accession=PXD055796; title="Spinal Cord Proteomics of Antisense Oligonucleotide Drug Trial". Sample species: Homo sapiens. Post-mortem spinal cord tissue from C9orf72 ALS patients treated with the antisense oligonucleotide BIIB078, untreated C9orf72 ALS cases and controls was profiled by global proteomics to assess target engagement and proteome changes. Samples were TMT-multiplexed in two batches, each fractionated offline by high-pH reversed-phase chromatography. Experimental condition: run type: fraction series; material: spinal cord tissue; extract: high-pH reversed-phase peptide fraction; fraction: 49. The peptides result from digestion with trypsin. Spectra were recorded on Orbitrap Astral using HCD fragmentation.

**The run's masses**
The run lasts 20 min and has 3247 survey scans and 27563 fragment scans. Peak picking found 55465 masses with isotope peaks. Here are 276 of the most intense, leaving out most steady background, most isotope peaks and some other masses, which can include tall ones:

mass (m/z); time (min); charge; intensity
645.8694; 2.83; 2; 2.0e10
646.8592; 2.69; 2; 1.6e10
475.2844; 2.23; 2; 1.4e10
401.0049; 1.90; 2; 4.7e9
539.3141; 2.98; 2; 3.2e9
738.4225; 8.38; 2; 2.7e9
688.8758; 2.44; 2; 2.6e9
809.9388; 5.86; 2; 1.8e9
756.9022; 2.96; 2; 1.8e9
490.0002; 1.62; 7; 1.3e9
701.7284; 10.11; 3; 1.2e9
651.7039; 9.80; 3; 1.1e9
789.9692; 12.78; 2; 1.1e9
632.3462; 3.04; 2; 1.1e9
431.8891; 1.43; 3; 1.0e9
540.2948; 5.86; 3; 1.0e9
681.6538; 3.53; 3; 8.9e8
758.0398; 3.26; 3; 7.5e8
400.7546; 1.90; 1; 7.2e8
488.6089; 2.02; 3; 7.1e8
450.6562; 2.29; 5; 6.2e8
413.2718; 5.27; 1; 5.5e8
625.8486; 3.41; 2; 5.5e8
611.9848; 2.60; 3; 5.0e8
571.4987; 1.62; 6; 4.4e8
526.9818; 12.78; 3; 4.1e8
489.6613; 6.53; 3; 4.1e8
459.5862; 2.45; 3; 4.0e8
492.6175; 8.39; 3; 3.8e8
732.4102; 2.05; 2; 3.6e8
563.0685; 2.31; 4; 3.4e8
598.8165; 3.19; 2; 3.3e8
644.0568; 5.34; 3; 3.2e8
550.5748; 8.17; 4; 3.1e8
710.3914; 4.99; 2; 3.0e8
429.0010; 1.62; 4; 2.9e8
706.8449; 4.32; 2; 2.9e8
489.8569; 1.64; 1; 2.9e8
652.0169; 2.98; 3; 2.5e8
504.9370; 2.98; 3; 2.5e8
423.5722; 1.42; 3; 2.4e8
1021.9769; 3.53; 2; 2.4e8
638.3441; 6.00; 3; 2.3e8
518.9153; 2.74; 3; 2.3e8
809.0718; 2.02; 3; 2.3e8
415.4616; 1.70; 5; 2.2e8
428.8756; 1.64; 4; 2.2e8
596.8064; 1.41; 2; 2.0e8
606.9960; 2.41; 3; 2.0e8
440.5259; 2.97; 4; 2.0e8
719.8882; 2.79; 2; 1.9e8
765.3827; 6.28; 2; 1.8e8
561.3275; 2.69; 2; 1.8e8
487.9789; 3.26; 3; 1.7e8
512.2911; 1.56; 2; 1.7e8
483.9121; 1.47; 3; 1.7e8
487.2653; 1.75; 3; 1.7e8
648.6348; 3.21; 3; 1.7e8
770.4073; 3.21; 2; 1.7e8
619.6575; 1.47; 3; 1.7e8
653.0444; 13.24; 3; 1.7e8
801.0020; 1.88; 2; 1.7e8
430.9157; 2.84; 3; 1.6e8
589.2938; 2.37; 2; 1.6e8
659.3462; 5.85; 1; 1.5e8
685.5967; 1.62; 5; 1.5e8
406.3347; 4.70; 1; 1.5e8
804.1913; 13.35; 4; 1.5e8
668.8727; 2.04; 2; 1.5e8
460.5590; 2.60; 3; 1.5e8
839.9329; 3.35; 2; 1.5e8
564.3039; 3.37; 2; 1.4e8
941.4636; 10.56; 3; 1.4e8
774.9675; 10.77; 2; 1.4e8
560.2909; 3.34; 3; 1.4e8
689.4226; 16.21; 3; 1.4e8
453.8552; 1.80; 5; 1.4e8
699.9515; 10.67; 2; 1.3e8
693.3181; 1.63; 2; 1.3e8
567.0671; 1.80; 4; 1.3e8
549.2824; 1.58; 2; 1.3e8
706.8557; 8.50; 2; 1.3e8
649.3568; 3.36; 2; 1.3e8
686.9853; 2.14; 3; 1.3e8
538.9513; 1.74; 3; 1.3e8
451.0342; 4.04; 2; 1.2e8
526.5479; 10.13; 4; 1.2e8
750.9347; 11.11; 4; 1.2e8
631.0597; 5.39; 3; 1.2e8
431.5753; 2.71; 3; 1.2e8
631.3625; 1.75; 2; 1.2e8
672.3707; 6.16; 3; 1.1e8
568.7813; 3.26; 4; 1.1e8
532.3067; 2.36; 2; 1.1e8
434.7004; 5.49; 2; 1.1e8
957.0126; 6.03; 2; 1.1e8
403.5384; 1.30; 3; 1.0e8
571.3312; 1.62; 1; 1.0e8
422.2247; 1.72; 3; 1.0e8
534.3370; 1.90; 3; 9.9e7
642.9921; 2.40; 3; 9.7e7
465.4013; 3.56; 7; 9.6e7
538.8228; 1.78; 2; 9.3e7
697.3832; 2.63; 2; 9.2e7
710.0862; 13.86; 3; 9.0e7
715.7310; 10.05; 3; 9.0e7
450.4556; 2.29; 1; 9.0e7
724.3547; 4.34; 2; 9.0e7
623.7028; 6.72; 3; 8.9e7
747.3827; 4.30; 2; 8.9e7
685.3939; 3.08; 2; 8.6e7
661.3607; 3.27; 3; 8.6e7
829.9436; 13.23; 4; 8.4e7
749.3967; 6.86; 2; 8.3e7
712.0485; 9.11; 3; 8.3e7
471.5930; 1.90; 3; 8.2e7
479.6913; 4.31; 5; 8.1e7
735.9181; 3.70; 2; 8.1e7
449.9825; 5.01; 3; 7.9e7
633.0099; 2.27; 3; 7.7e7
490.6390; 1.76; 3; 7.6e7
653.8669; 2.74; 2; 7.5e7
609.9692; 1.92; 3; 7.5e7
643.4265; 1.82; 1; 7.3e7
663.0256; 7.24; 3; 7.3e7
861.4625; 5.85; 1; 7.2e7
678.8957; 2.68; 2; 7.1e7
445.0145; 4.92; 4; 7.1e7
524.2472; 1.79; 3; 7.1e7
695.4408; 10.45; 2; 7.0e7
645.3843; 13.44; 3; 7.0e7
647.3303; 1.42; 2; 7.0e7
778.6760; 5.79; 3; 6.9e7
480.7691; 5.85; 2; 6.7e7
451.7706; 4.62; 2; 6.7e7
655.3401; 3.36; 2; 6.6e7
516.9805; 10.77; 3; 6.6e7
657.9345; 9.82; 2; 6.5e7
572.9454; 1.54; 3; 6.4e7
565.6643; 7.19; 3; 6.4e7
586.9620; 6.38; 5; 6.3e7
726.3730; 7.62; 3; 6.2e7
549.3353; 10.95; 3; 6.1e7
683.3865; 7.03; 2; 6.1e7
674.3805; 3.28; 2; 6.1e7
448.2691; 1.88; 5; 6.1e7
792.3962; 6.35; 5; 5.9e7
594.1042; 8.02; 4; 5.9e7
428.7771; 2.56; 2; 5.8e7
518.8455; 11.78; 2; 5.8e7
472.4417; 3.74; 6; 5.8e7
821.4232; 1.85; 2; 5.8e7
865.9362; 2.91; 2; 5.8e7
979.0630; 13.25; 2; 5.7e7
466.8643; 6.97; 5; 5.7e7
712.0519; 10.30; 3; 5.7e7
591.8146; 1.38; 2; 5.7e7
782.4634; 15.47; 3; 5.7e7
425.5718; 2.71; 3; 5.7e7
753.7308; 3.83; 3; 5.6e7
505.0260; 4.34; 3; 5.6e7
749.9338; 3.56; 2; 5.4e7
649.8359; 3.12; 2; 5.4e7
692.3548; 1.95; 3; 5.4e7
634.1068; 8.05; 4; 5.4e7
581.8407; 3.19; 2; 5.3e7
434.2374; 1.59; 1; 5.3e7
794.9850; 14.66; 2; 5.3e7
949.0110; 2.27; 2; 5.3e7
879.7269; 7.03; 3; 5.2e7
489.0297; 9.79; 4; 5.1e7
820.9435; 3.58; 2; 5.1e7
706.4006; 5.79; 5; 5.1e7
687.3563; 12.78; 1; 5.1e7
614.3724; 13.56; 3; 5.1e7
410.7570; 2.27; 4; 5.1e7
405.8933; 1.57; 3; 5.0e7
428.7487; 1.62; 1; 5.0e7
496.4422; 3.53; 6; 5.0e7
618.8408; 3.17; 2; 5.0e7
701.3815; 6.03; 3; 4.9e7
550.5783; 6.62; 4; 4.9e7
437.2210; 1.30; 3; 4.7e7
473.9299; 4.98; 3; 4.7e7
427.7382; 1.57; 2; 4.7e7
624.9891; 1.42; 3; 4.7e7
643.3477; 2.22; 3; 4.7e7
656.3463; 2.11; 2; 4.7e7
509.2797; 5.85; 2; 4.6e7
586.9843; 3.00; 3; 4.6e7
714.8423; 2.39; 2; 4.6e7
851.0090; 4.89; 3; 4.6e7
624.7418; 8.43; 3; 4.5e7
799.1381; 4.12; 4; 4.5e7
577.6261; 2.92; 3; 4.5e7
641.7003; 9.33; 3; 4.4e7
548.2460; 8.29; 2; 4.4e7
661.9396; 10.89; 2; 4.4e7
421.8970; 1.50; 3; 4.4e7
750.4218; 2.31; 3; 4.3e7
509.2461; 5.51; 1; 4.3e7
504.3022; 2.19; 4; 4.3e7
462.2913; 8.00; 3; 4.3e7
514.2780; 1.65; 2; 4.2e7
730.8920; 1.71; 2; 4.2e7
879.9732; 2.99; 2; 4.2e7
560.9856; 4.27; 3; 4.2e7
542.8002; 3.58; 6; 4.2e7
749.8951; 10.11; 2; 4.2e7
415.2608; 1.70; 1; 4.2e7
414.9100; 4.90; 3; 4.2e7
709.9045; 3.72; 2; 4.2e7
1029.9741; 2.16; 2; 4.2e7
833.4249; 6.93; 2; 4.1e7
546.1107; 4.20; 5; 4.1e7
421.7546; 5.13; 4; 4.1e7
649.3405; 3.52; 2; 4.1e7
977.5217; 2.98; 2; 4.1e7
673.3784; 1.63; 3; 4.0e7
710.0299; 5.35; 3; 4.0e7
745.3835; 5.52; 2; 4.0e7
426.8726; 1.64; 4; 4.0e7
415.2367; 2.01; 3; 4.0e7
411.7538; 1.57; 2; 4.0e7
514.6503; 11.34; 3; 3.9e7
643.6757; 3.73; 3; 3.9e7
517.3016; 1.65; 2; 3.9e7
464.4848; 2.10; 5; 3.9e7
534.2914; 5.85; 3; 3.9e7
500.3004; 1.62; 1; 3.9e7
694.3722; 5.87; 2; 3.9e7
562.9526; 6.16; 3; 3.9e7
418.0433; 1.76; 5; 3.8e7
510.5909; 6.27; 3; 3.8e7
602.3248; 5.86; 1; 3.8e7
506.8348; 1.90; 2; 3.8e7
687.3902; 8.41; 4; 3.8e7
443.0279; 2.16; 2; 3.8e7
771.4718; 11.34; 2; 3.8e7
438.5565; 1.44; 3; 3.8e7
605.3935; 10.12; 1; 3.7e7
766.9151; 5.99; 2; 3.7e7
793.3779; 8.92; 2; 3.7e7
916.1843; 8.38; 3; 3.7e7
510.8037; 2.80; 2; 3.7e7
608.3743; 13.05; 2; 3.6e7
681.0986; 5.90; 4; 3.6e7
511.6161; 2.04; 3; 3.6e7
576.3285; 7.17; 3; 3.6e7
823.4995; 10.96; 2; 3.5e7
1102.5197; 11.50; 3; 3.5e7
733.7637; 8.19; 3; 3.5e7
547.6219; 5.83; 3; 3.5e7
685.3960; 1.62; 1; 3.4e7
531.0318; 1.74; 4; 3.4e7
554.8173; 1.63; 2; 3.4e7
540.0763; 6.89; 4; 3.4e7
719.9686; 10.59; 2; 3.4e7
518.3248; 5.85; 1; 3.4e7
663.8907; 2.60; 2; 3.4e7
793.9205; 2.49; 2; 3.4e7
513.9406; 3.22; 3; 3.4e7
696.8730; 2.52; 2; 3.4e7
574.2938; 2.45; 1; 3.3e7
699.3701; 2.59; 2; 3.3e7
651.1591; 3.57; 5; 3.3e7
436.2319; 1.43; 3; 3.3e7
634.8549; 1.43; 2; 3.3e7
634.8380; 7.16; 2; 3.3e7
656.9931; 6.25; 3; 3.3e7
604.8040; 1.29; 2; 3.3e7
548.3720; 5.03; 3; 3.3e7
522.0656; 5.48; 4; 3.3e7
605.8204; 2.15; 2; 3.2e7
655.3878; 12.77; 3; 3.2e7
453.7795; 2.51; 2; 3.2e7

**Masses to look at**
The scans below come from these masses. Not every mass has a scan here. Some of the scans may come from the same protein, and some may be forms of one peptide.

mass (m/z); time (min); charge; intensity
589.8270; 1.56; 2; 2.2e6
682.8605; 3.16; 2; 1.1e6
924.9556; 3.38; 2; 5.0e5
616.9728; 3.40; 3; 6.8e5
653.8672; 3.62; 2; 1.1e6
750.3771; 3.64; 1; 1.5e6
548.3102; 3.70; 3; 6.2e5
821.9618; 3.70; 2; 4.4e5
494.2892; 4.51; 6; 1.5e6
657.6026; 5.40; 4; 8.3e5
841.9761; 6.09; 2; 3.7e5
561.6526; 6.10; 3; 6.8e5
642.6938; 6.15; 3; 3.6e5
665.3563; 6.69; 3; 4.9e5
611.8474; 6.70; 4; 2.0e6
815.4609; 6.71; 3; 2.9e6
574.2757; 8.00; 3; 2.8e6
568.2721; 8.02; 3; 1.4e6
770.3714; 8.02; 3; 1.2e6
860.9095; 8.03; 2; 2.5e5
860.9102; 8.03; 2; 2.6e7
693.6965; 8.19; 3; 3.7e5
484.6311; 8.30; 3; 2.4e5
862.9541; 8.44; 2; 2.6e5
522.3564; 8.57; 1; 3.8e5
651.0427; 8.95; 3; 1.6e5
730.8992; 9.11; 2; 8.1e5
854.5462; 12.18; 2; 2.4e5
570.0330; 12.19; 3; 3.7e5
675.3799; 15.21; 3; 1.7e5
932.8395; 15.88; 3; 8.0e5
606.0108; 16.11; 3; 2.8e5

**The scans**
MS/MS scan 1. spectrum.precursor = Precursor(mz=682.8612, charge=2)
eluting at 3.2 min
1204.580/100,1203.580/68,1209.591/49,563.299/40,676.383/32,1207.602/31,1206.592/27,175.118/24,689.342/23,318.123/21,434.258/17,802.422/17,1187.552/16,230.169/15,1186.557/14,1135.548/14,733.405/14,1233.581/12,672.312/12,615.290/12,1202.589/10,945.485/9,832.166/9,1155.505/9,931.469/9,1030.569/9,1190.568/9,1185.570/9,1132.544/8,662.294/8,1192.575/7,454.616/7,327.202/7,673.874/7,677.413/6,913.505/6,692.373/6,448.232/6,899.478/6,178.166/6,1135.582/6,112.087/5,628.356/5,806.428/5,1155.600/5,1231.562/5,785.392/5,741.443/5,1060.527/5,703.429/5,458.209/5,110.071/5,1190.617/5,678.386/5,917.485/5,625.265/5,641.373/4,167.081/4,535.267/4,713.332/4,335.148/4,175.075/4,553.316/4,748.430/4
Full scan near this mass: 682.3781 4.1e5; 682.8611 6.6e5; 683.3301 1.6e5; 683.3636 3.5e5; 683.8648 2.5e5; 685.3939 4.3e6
Putative peptide: [TMTpro]-EEIGPSIC[Carbamidomethyl]R
How sure: 99%
Annotation:
- Imm-R-NH3, 112.087
- y1, 175.118
- y2-NH3, 318.123
- y2, 335.148
- b1, 434.258
- y3, 448.232
- internal-PSIC[Carbamidomethyl], 458.209
- y4, 535.267
- b2, 563.299
- y5-NH3, 615.290
- y6-NH3, 672.312
- b3, 676.383
- y6, 689.342
- b4, 733.405
- y7-NH3, 785.392
- y7, 802.422
- b6-H2O, 899.478
- b6, 917.485
- y8, 931.469
- b7, 1030.569
- b8, 1190.617

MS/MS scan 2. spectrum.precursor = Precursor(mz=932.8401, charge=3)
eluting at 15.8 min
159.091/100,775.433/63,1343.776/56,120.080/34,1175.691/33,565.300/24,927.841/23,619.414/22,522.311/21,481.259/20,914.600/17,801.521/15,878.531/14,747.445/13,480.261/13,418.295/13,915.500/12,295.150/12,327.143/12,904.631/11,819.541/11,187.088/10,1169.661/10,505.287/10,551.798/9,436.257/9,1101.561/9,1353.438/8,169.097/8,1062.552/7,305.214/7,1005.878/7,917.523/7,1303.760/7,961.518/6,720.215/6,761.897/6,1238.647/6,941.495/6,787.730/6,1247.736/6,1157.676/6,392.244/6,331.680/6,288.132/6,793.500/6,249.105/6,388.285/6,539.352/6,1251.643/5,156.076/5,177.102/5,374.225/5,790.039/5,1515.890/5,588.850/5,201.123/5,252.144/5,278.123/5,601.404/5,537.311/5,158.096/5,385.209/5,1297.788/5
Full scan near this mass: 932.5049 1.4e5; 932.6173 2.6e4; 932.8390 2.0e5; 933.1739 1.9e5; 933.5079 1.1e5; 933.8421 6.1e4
Putative peptide: [TMTpro]-MEPLWTGFWPAPSLSLGVPLHR at M+1
How sure: 90%
Annotation:
- Imm-F, 120.080
- Imm-W, 159.091
- internal-PA, 169.097
- internal-SL, 201.123
- internal-WT, 288.132
- y2-NH3, 295.150
- tag ion, 305.214
- internal-PSLS, 385.209
- b1, 436.257
- y4-NH3, 505.287
- y4, 522.311
- a2, 537.311
- b2, 565.300
- a4, 747.445
- b4, 775.433
- y8, 878.531
- b5, 961.518
- b6, 1062.552
- b7-H2O, 1101.561
- y11-H2O, 1157.676
- y11, 1175.691
- y13, 1343.776

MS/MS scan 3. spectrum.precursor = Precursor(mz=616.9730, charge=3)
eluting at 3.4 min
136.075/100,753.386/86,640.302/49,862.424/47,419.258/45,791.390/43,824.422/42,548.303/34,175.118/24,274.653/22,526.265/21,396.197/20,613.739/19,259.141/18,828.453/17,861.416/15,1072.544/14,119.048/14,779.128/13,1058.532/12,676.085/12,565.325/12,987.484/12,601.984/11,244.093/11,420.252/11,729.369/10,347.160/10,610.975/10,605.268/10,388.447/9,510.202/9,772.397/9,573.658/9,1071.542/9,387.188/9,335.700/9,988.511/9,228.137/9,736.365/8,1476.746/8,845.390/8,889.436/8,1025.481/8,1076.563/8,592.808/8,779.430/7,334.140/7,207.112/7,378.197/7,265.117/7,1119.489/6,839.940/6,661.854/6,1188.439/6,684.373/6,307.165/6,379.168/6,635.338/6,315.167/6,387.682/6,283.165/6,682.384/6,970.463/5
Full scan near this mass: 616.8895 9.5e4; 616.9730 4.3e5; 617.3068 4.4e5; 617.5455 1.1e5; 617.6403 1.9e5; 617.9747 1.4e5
Putative peptide: [TMTpro]-NEQDAYAINSYTR
How sure: 99%
Annotation:
- Imm-Y, 136.075
- y1, 175.118
- internal-QD, 244.093
- y2-NH3, 259.141
- internal-YT, 265.117
- internal-INS, 315.167
- b1, 419.258
- y4, 526.265
- b2, 548.303
- prec-H2O^3, 610.975
- y5, 640.302
- y6-NH3, 736.365
- y6, 753.386
- b4, 791.390
- y7, 824.422
- b5-NH3, 845.390
- b5, 862.424
- y8-NH3, 970.463
- y8, 987.484
- b6, 1025.481
- y9, 1058.532

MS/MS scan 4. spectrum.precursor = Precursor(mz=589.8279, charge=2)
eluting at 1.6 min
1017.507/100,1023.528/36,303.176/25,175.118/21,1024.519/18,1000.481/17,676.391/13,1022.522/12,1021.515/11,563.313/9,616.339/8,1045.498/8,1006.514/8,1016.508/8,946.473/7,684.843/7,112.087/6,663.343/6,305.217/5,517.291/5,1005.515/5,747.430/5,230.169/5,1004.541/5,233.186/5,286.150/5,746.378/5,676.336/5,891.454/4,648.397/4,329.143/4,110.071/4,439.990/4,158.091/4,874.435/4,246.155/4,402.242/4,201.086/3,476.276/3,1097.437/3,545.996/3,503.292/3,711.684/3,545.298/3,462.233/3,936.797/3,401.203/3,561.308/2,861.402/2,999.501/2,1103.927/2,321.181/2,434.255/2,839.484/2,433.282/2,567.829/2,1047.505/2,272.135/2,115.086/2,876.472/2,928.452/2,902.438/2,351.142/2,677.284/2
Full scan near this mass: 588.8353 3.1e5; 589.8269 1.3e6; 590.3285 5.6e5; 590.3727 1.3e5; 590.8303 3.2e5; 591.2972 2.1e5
Putative peptide: [TMTpro]-GNSLAEQR
How sure: 99%
Annotation:
- Imm-R-NH3, 112.087
- y1-NH3, 158.091
- y1, 175.118
- y2-NH3, 286.150
- y2, 303.176
- internal-AEQ, 329.143
- internal-SLAE, 401.203
- b2, 476.276
- b3-H2O, 545.298
- b3, 563.313
- y5, 616.339
- a4, 648.397
- b4, 676.391
- b5, 747.430
- b6, 876.472

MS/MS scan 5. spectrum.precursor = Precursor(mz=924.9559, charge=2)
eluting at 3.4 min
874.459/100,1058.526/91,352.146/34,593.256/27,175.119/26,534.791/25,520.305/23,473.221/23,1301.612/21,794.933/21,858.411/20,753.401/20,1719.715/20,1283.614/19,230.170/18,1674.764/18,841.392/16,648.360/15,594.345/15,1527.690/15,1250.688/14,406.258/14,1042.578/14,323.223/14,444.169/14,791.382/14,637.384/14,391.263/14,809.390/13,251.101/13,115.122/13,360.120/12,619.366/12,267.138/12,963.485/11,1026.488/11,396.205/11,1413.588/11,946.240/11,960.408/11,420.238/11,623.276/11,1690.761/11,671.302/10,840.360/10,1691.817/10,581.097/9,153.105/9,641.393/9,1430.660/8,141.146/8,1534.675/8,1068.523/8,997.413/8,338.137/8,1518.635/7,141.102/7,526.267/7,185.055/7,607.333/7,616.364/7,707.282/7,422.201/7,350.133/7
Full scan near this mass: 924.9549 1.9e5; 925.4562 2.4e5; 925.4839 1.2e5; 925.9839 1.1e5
The same neutral mass as scan 3, at another charge and at about the same time. Shared peaks include scan 3's b4, y1, y4, y6 and y9.
Putative peptide: [TMTpro]-NEQDAYAINSYTR
How sure: 99%
Annotation:
- y1, 175.119
- internal-DAY, 350.133
- a1, 391.263
- y3-NH3, 422.201
- internal-EQDA, 444.169
- a2, 520.305
- y4, 526.267
- y5-NH3, 623.276
- a3, 648.360
- y6, 753.401
- b4, 791.382
- y9, 1058.526
- y11-H2O, 1283.614
- y11, 1301.612
- y12, 1430.660
- b12, 1674.764

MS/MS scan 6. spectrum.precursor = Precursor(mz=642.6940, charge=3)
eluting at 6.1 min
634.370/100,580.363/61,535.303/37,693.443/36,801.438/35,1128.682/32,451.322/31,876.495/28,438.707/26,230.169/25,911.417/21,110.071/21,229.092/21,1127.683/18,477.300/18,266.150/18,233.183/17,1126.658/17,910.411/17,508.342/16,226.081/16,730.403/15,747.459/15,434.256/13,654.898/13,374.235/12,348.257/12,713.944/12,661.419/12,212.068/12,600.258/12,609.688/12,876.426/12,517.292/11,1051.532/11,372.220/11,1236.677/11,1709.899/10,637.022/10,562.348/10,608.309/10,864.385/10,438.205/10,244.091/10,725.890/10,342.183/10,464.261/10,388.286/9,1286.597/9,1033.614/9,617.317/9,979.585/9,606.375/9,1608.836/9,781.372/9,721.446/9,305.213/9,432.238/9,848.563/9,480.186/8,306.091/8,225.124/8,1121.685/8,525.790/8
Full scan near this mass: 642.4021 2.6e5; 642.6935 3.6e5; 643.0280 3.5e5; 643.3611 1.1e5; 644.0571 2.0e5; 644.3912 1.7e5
Putative peptide: [TMTpro]-ETVLENNELEK[TMTpro]
How sure: 99%
Annotation:
- tag ion, 305.213
- b1, 434.256
- y1, 451.322
- b2-H2O, 517.292
- y6^2, 525.790
- b2, 535.303
- y2-H2O, 562.348
- y2, 580.363
- a3, 606.375
- b3, 634.370
- prec-NH3^3, 637.022
- y3, 693.443
- b4, 747.459
- b5, 876.495

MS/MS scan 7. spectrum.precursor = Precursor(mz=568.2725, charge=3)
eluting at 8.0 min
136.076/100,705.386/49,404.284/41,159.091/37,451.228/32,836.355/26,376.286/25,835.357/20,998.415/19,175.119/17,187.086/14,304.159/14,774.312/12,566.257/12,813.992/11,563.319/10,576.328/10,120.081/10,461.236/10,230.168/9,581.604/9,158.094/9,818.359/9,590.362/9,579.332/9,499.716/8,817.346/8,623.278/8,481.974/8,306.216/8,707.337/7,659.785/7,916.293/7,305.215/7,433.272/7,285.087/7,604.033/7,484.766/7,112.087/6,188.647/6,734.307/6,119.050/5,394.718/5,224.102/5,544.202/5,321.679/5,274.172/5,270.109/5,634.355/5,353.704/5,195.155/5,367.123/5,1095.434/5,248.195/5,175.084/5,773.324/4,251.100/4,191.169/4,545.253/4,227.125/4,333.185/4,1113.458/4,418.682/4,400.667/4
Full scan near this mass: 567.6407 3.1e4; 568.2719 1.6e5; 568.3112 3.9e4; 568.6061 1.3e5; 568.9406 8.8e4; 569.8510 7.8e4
Putative peptide: [TMTpro]-VWDYET[Dehydrated]GDFER
How sure: 65%
Lower-ranked matches: [TMTpro]-VWDYE[Dehydrated]TGDFER [25%]
The site of the modification is ambiguous.
Annotation (top candidate):
- Imm-R-NH3, 112.087
- Imm-F, 120.081
- Imm-Y, 136.076
- y1-NH3, 158.094
- Imm-W, 159.091
- y1, 175.119
- internal-ET[Dehydrated]G, 270.109
- y2, 304.159
- tag ion, 305.215
- a1, 376.286
- b1, 404.284
- y3, 451.228
- y8^2, 499.716
- y4, 566.257
- b2, 590.362
- y5, 623.278
- b3, 705.386
- y7-H2O, 817.346
- y7, 835.357
- y8, 998.415
- y9-H2O, 1095.434
- y9, 1113.458

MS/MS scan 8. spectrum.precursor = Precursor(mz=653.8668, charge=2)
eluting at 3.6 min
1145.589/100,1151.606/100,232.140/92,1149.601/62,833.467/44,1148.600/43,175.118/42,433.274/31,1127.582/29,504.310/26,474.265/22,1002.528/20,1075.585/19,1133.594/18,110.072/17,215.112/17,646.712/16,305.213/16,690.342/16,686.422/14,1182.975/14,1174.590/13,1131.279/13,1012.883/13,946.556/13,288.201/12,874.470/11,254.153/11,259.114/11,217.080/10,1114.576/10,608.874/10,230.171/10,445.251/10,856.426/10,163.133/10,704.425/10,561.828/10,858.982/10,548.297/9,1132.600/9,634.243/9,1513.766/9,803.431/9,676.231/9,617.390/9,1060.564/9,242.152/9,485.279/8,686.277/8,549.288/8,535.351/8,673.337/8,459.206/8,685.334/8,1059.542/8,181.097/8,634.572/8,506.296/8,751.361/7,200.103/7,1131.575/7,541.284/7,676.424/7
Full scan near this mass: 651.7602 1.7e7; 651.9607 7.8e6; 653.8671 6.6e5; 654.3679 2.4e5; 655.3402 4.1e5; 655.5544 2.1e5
Putative peptide: [TMTpro]-QALSEIEGR
How sure: 99%
Annotation:
- y1, 175.118
- y2-NH3, 215.112
- y2, 232.140
- tag ion, 305.213
- b1, 433.274
- internal-SEIE, 459.206
- y4, 474.265
- b2, 504.310
- b3, 617.390
- b4-H2O, 686.422
- y6, 690.342
- b4, 704.425
- y7, 803.431
- b5, 833.467
- y8, 874.470
- b6, 946.556
- b7, 1075.585
- b8, 1132.600

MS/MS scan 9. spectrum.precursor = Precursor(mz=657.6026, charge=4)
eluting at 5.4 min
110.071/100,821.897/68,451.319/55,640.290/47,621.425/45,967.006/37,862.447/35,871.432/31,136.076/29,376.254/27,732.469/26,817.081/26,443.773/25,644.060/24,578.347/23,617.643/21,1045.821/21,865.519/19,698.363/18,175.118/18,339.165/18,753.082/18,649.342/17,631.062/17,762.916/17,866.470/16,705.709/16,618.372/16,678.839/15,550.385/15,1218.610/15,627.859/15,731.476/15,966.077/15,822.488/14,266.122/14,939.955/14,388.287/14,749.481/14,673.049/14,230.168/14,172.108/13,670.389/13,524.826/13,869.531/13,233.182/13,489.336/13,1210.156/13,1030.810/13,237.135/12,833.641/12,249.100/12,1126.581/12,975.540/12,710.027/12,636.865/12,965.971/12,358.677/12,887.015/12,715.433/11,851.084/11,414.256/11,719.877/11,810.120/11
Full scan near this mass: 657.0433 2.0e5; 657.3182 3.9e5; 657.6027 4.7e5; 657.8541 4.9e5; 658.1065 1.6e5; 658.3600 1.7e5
Putative peptide: [TMTpro]-ALEEDIENHATDVHQAVK[TMTpro]
How sure: 99%
Annotation:
- Imm-H, 110.071
- internal-VH, 237.135
- internal-HQ, 266.122
- b1, 376.254
- y5^2, 443.773
- y1, 451.319
- b2, 489.336
- y2, 550.385
- b3, 618.372
- y3, 621.425
- y9-H2O^2, 627.859
- y9^2, 636.865
- y4-H2O, 731.476
- y4-NH3, 732.469
- y4, 749.481
- b12^2, 821.897
- b5, 862.447
- y5-NH3, 869.531
- b13^2, 871.432
- b14^2, 939.955
- b6, 975.540
- y17^2, 1126.581
- b8, 1218.610

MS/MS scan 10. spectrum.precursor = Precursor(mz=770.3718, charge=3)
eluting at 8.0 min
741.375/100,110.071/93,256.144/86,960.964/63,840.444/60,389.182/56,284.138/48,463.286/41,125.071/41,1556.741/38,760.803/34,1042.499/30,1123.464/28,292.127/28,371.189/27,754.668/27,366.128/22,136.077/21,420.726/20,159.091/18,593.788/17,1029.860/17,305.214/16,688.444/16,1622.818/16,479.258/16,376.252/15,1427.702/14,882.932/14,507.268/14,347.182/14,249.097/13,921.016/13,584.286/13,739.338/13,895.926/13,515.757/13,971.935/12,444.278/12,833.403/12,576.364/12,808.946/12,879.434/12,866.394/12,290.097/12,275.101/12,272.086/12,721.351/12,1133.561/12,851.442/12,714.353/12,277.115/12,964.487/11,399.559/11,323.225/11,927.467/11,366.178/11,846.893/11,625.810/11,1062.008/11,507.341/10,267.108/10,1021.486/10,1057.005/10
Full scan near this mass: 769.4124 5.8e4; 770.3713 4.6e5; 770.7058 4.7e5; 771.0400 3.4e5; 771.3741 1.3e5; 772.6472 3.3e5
Putative peptide: [TMTpro]-ASYDVSDSGQLEHVQPWS
How sure: 99%
Annotation:
- Imm-H, 110.071
- Imm-Y, 136.077
- Imm-W, 159.091
- internal-EH-H2O, 249.097
- internal-PW-CO, 256.144
- internal-EH, 267.108
- internal-SDS-H2O, 272.086
- internal-PW, 284.138
- internal-SDS, 290.097
- y2, 292.127
- tag ion, 305.214
- internal-SYD, 366.128
- internal-EHV, 366.178
- b1, 376.252
- y3, 389.182
- b2, 463.286
- internal-LEHV, 479.258
- b4, 741.375
- b5, 840.444
- b6, 927.467
- b15^2, 960.964
- b7, 1042.499
- b11, 1427.702
- b12, 1556.741

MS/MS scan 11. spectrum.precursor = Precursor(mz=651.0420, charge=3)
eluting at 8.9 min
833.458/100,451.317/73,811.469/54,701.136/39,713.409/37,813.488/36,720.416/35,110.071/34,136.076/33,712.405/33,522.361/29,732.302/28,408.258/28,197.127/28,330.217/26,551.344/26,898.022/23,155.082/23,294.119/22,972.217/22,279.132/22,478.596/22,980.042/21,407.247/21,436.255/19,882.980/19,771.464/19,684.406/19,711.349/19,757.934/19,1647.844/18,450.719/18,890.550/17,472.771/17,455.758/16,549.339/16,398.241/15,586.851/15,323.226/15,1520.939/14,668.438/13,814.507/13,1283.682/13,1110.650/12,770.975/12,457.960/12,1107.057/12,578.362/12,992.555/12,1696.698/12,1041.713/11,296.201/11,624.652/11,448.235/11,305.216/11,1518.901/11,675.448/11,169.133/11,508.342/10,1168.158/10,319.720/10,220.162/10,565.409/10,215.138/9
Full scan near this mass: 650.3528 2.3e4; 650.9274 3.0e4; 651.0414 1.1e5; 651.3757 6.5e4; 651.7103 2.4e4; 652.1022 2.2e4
Putative peptide: [TMTpro]-MLYVPVMPGHAK[TMTpro]
How sure: 99%
Annotation:
- Imm-H, 110.071
- Imm-Y, 136.076
- tag ion, 305.216
- y3^2, 330.217
- y5^2, 407.247
- a1, 408.258
- b1, 436.255
- y1, 451.317
- y6^2, 472.771
- y2, 522.361
- b2, 549.339
- a3, 684.406
- b3, 712.405
- b4, 811.469
- y5, 813.488

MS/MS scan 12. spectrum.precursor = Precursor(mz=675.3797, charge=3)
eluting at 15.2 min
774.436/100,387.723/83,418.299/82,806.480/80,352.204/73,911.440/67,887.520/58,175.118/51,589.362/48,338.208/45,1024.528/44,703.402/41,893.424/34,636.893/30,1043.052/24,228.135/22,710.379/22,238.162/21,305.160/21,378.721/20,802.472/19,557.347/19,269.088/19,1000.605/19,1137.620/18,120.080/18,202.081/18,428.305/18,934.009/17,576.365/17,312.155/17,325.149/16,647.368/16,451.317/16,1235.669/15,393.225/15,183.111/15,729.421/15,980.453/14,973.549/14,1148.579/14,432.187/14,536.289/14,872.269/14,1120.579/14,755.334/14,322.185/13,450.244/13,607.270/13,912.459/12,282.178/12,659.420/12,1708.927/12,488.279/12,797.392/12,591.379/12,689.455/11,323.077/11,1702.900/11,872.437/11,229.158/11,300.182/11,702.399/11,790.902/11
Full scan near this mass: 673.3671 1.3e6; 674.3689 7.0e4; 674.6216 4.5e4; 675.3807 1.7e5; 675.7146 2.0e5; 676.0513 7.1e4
Putative peptide: [TMTpro]-LGNNALLLNSVMSAFR
How sure: 99%
Annotation:
- Imm-F, 120.080
- y1, 175.118
- internal-NS, 202.081
- internal-LN, 228.135
- y2-NH3, 305.160
- y2, 322.185
- y3, 393.225
- b1, 418.299
- internal-NSVM, 432.187
- b3, 589.362
- b4, 703.402
- y6, 710.379
- b5, 774.436
- y7, 797.392
- b6, 887.520
- y8-H2O, 893.424
- y8, 911.440
- b7, 1000.605
- y9, 1024.528
- y10-NH3, 1120.579
- y10, 1137.620

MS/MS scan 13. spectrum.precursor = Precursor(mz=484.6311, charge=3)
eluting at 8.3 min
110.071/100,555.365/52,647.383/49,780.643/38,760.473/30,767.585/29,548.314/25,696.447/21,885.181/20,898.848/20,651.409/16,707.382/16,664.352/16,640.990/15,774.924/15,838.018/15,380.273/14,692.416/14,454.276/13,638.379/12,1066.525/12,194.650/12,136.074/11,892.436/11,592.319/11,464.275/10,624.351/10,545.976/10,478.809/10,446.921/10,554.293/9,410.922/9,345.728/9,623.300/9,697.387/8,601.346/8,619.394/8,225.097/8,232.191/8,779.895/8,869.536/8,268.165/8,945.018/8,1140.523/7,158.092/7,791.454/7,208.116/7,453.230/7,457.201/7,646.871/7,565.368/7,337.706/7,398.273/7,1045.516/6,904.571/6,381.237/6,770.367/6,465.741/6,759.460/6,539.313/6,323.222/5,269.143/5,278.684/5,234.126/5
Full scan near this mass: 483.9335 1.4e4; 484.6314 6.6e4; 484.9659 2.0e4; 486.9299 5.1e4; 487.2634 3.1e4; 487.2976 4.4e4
Putative peptide: [TMTpro]-GWVIHPLGLR
How sure: 90%
Annotation:
- Imm-H, 110.071
- y1-NH3, 158.092
- internal-PLG, 268.165
- b2, 548.314
- y5, 555.365
- a3, 619.394
- b3, 647.383
- y6, 692.416
- b4, 760.473
- y8, 904.571

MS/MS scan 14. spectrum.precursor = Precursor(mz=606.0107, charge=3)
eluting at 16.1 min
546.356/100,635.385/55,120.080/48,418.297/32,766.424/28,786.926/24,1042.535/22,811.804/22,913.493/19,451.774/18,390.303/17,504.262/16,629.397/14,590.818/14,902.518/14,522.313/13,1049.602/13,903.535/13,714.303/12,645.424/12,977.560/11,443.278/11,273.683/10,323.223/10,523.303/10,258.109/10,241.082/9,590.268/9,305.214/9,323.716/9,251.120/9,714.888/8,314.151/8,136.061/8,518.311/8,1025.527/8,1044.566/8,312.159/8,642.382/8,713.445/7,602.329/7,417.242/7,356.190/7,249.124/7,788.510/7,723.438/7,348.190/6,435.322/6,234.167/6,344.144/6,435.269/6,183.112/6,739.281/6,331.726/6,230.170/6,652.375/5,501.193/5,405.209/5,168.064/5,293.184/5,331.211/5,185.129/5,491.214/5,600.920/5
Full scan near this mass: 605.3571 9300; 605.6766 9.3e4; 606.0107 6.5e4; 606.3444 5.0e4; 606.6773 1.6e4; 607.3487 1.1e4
Putative peptide: [TMTpro]-LQVQEFMLSFLR at M+1
How sure: 99%
Annotation:
- Imm-F, 120.080
- internal-QE, 258.109
- tag ion, 305.214
- internal-LSF, 348.190
- internal-QVQ, 356.190
- a1, 390.303
- b1, 418.297
- y3, 435.269
- b2, 546.356
- y5, 635.385
- b3, 645.424
- y6, 766.424
- b5, 902.518
- y7, 913.493
- y8, 1042.535

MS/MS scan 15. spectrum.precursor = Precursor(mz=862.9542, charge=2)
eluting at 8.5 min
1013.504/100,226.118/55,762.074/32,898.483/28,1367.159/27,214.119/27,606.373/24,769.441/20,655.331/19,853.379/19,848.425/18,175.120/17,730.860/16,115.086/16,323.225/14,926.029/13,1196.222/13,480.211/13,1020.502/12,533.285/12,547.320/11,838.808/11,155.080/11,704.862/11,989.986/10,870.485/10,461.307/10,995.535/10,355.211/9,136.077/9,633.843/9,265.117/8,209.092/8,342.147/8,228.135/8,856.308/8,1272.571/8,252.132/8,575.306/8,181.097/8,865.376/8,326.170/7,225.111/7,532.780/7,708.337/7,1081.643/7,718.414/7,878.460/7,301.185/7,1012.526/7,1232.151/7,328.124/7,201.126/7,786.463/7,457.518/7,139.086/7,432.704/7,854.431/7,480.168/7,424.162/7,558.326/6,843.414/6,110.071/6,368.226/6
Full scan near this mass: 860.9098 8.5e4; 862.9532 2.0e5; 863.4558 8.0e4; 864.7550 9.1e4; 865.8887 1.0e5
Putative peptide: [TMTpro]-TVTYEDPQAVGGLA
How sure: 60%
Lower-ranked matches: something unlisted [40%]
Annotation:
- Imm-Y, 136.077
- internal-VGG, 214.119
- internal-AVG, 228.135
- b3, 606.373
- b4, 769.441
- prec-NH3^2, 854.431
- a5, 870.485
- b5, 898.483
- b6, 1013.504

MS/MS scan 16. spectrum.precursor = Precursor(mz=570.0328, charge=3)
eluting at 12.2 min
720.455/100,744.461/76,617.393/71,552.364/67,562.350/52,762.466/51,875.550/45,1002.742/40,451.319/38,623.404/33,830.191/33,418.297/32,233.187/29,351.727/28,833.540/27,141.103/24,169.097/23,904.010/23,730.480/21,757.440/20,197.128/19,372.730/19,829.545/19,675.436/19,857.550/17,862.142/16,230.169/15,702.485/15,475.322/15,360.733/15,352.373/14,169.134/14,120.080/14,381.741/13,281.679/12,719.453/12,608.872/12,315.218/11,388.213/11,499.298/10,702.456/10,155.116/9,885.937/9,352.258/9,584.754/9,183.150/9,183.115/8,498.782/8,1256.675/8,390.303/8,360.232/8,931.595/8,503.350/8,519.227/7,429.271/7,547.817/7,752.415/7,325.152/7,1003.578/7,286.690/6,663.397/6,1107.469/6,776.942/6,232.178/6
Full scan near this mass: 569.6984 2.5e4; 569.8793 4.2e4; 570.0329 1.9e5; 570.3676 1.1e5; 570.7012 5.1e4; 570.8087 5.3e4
Putative peptide: [TMTpro]-LGSLSLLPATK[TMTpro]
How sure: 99%
Annotation:
- internal-PA-CO, 141.103
- internal-PA, 169.097
- y4-H2O^2, 351.727
- y4^2, 360.733
- a1, 390.303
- b1, 418.297
- y1, 451.319
- b2, 475.322
- y2, 552.364
- b3, 562.350
- y9-NH3^2, 608.872
- y9^2, 617.393
- y3, 623.404
- b4, 675.436
- y4, 720.455
- b5-H2O, 744.461
- b5, 762.466
- y5, 833.540
- b6, 875.550

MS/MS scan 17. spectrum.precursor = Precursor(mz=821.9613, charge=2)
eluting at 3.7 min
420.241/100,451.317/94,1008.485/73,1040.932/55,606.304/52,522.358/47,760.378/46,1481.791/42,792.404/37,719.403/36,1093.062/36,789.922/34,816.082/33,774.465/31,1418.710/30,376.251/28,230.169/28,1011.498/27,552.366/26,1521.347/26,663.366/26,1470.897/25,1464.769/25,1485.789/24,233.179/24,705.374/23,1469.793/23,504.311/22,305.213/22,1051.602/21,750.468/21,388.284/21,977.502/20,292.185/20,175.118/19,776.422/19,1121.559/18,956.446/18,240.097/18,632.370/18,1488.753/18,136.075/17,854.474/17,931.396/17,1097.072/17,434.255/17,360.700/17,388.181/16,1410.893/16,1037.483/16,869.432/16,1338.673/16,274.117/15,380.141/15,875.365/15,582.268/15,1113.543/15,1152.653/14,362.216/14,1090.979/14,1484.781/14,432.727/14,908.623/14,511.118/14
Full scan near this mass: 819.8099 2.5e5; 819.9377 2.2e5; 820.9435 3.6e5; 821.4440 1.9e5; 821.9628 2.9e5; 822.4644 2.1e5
Putative peptide: [TMTpro]-DATAETDLAK[TMTpro]
How sure: 99%
Annotation:
- tag ion, 305.213
- b1, 420.241
- y1, 451.317
- y2, 522.358
- b4, 663.366
- y4, 750.468
- b5, 792.404
- b7, 1008.485
- y7, 1051.602
- b8, 1121.559
- y8, 1152.653

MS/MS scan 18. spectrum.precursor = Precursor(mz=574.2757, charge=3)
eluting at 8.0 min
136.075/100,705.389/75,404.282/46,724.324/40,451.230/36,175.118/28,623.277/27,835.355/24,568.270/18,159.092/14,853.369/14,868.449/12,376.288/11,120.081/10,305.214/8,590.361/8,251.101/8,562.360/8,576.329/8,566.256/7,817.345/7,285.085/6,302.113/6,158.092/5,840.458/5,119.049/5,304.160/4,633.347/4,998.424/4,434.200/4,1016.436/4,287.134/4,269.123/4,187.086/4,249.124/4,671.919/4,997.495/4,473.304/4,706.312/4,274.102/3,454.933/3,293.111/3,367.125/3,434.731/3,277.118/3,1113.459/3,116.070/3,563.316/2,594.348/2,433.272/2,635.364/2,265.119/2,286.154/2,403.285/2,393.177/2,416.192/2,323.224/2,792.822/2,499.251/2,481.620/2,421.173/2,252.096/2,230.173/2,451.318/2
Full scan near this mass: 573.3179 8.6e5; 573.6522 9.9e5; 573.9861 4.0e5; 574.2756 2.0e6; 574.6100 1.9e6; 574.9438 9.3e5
Putative peptide: [TMTpro]-VWDYETGDFER
How sure: 99%
Annotation:
- Imm-F, 120.081
- Imm-Y, 136.075
- y1-NH3, 158.092
- Imm-W, 159.092
- y1, 175.118
- internal-FE-CO, 249.124
- internal-YE-CO, 265.119
- internal-TGD, 274.102
- internal-FE, 277.118
- y2-H2O, 286.154
- y2-NH3, 287.134
- internal-YE, 293.111
- internal-WD, 302.113
- y2, 304.160
- tag ion, 305.214
- a1, 376.288
- b1, 404.282
- internal-TGDF, 421.173
- y3-NH3, 434.200
- y3, 451.230
- a2, 562.360
- y4, 566.256
- prec-H2O^3, 568.270
- b2, 590.361
- y5, 623.277
- b3, 705.389
- y6-H2O, 706.312
- y6, 724.324
- y7-H2O, 835.355
- a4, 840.458
- y7, 853.369
- b4, 868.449
- b5, 997.495
- y8-H2O, 998.424
- y8, 1016.436

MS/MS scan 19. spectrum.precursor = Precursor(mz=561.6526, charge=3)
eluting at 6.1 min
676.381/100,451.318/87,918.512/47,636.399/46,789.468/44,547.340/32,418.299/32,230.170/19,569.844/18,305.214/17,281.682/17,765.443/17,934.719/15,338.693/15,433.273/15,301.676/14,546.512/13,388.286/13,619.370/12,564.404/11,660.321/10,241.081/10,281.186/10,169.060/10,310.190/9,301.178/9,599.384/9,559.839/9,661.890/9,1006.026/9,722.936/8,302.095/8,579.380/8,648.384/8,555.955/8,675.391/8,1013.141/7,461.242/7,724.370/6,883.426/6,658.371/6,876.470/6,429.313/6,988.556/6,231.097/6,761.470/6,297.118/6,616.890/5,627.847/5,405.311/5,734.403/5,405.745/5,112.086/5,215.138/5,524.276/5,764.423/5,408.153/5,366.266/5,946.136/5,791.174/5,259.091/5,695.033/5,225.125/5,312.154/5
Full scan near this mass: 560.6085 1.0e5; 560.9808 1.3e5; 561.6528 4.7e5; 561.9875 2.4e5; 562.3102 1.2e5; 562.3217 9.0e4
Putative peptide: [TMTpro]-LEELEEGQK[TMTpro]
How sure: 99%
Annotation:
- internal-EE-CO, 231.097
- internal-EE-H2O, 241.081
- internal-EE, 259.091
- y2-NH3^2, 281.682
- tag ion, 305.214
- y3-NH3^2, 310.190
- b1, 418.299
- y1, 451.318
- b2, 547.340
- y2, 579.380
- y3-NH3, 619.370
- y3, 636.399
- a3, 648.384
- b3-H2O, 658.371
- b3, 676.381
- a4, 761.470
- y4, 765.443
- b4, 789.468
- y5-H2O, 876.470
- b5, 918.512

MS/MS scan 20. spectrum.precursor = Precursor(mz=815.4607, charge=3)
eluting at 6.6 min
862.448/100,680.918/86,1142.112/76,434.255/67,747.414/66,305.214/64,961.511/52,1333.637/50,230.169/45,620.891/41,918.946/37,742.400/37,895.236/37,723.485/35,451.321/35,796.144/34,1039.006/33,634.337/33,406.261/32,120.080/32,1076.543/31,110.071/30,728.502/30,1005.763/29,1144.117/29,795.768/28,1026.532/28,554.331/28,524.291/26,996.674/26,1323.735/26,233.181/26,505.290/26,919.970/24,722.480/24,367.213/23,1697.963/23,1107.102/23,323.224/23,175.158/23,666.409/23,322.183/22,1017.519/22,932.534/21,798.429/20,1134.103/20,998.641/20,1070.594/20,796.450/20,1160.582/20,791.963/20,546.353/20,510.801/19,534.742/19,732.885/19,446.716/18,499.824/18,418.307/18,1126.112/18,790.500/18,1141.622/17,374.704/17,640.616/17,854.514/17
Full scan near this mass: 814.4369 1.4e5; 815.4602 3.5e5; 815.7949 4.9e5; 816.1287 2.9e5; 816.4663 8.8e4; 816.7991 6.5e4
Putative peptide: [TMTpro]-EAELDVNEELDK[TMTpro]K[TMTpro]
How sure: 99%
Annotation:
- tag ion, 305.214
- a1, 406.261
- b1, 434.255
- y1, 451.321
- y3^2, 499.824
- b2, 505.290
- y5^2, 620.891
- b3, 634.337
- b4, 747.414
- y8^2, 791.963
- b5, 862.448
- b6, 961.511
- y3, 998.641
- b9, 1333.637
- y9, 1697.963

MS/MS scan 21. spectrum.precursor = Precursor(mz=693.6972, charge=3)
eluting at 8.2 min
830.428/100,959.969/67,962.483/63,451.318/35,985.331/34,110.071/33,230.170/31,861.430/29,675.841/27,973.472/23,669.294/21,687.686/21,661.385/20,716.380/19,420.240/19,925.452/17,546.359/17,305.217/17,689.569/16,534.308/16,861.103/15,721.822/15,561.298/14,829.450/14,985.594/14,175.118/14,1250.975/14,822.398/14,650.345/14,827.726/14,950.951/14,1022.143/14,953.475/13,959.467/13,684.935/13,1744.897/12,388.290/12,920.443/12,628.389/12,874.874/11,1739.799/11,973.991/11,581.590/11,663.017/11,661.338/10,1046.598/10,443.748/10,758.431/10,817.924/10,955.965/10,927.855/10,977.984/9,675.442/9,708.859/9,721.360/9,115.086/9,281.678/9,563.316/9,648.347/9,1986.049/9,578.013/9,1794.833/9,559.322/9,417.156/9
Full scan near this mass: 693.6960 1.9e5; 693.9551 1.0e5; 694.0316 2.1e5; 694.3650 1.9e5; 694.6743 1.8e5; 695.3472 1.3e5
Putative peptide: [TMTpro]-DLGAPQAAAEAELAAAQR with a sodium ion in place of a proton (+21.982 Da) (unlocalised)
How sure: 35%
Lower-ranked matches: something unlisted [65%]
Annotation:
- y1, 175.118
- b1, 420.240
- y13^2, 661.338
- b4, 661.385
- prec-H2O^3, 687.686
- b5, 758.431
- y8, 829.450
- y17^2, 830.428
- y9-H2O, 962.483

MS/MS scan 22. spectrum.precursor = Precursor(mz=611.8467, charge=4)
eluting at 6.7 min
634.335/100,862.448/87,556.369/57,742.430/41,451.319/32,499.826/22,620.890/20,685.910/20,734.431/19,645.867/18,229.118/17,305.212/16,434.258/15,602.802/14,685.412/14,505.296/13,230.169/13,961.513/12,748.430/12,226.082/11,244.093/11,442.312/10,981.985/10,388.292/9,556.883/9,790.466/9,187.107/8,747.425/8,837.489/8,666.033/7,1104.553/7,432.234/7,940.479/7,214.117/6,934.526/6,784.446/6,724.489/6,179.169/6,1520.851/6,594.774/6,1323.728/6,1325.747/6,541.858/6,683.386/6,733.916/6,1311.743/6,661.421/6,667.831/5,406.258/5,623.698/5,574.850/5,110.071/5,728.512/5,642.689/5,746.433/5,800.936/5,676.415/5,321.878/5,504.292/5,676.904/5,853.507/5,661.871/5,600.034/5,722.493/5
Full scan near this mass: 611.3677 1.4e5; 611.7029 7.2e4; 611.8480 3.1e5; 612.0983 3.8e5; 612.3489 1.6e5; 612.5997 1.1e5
Same neutral mass as scan 20, at another charge and at about the same time. Recurring here: that scan's b2, b3, b4, b5, b6, y1, y3^2 and y5^2.
Putative peptide: [TMTpro]-EAELDVNEELDK[TMTpro]K[TMTpro]
How sure: 99%
Annotation:
- internal-VN, 214.117
- internal-NE-H2O, 226.082
- internal-LD, 229.118
- internal-NE, 244.093
- tag ion, 305.212
- a1, 406.258
- b1, 434.258
- y2^2, 442.312
- y1, 451.319
- y3^2, 499.826
- b2, 505.296
- y4^2, 556.369
- y5^2, 620.890
- b3, 634.335
- internal-LDK[TMTpro], 661.421
- y6-H2O^2, 676.415
- y6-NH3^2, 676.904
- y6^2, 685.412
- y6^2+i, 685.910
- y7-NH3^2, 733.916
- y7^2, 742.430
- b4, 747.425
- internal-ELDK[TMTpro], 790.466
- b5, 862.448
- b6, 961.513

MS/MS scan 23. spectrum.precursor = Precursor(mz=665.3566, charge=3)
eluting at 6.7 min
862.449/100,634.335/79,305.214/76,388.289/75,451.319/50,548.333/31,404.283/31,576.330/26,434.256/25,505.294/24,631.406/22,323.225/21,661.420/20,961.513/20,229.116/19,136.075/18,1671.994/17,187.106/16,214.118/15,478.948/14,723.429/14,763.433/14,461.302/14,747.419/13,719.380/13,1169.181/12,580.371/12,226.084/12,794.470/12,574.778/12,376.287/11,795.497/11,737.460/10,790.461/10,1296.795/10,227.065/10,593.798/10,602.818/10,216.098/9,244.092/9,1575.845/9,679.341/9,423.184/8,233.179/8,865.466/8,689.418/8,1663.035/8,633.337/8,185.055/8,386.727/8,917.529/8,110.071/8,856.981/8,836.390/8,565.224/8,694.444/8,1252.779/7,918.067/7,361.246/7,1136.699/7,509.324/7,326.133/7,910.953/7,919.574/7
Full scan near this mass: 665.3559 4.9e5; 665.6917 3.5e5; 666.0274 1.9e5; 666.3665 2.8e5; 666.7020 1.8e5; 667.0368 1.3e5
Against scan 22, the neutral mass is about 450.31 Da lighter. Recurring here: scan 22's b1, b2, b3, b4, b5, b6 and y1.
Putative peptide: [TMTpro]-EAELDVNEELD[Dehydrated]K[TMTpro]
How sure: 90%
Annotation:
- tag ion, 305.214
- y4-H2O^2, 386.727
- b1, 434.256
- y1, 451.319
- b2, 505.294
- y2, 548.333
- b3, 634.335
- y3, 661.420
- b4, 747.419
- y4, 790.461
- b5, 862.449
- b6, 961.513

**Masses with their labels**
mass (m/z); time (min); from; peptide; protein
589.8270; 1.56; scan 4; [TMTpro]-GNSLAEQR; TOM1L2
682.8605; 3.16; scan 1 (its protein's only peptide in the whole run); [TMTpro]-EEIGPSIC[Carbamidomethyl]R; ACTR3 (rests on one peptide)
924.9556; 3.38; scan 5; [TMTpro]-NEQDAYAINSYTR; ACAT1
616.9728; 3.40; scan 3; [TMTpro]-NEQDAYAINSYTR; ACAT1
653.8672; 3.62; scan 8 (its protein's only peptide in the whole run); [TMTpro]-QALSEIEGR; STX3 (rests on one peptide)
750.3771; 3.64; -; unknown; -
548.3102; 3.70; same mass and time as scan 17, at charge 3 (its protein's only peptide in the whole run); [TMTpro]-DATAETDLAK[TMTpro]; PDIA4 (rests on one peptide)
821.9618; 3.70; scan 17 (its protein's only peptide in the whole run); [TMTpro]-DATAETDLAK[TMTpro]; PDIA4 (rests on one peptide)
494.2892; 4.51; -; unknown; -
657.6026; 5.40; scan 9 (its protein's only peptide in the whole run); [TMTpro]-ALEEDIENHATDVHQAVK[TMTpro]; MACF1 (or a close relative) (rests on one peptide)
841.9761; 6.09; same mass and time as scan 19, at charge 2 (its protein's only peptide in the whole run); [TMTpro]-LEELEEGQK[TMTpro]; UBE2V1 (or a close relative) (rests on one peptide)
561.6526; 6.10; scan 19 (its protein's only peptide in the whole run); [TMTpro]-LEELEEGQK[TMTpro]; UBE2V1 (or a close relative) (rests on one peptide)
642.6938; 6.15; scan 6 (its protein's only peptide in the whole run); [TMTpro]-ETVLENNELEK[TMTpro]; LTN1 (rests on one peptide)
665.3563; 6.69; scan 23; [TMTpro]-EAELDVNEELD[Dehydrated]K[TMTpro]; PAFAH1B1
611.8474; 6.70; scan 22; [TMTpro]-EAELDVNEELDK[TMTpro]K[TMTpro]; PAFAH1B1
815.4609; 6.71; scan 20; [TMTpro]-EAELDVNEELDK[TMTpro]K[TMTpro]; PAFAH1B1
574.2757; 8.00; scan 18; [TMTpro]-VWDYETGDFER; PAFAH1B1
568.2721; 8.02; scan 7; [TMTpro]-VWDYET[Dehydrated]GDFER (site uncertain); PAFAH1B1
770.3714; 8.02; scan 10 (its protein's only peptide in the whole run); [TMTpro]-ASYDVSDSGQLEHVQPWS; PFKP (rests on one peptide)
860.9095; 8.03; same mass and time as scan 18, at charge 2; [TMTpro]-VWDYETGDFER; PAFAH1B1
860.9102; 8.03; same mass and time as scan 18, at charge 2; [TMTpro]-VWDYETGDFER; PAFAH1B1
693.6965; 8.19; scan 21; [TMTpro]-DLGAPQAAAEAELAAAQR plus a sodium ion in place of a proton (+21.982 Da), site not determined (only a guess); LAMA5, if the peptide is right
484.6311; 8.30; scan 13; [TMTpro]-GWVIHPLGLR; SLC4A1
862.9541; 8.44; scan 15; [TMTpro]-TVTYEDPQAVGGLA (uncertain); TOM1L2, if the peptide is right
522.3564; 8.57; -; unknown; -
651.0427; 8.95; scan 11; [TMTpro]-MLYVPVMPGHAK[TMTpro]; UBA6
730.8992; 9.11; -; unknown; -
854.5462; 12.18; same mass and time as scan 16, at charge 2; [TMTpro]-LGSLSLLPATK[TMTpro]; ACAT1
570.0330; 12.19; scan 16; [TMTpro]-LGSLSLLPATK[TMTpro]; ACAT1
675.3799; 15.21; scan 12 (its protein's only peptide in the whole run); [TMTpro]-LGNNALLLNSVMSAFR; VPS35L (rests on one peptide)
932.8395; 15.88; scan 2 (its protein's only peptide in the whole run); [TMTpro]-MEPLWTGFWPAPSLSLGVPLHR at M+1; RUSF1 (rests on one peptide)
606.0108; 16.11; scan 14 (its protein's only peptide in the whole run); [TMTpro]-LQVQEFMLSFLR at M+1; PLCG1 (rests on one peptide)

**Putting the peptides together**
- Scans 3, 5 and 16: 2 peptides of Acetyl-CoA acetyltransferase, mitochondrial (ACAT1, P24752). These scans cover residues 56-66 and 209-221 of its 427 residues.
- Scans 7, 18, 20, 22 and 23: 3 peptides of Platelet-activating factor acetylhydrolase IB subunit beta (PAFAH1B1, P43034). These scans cover residues 34-46 and 134-144 of its 410 residues.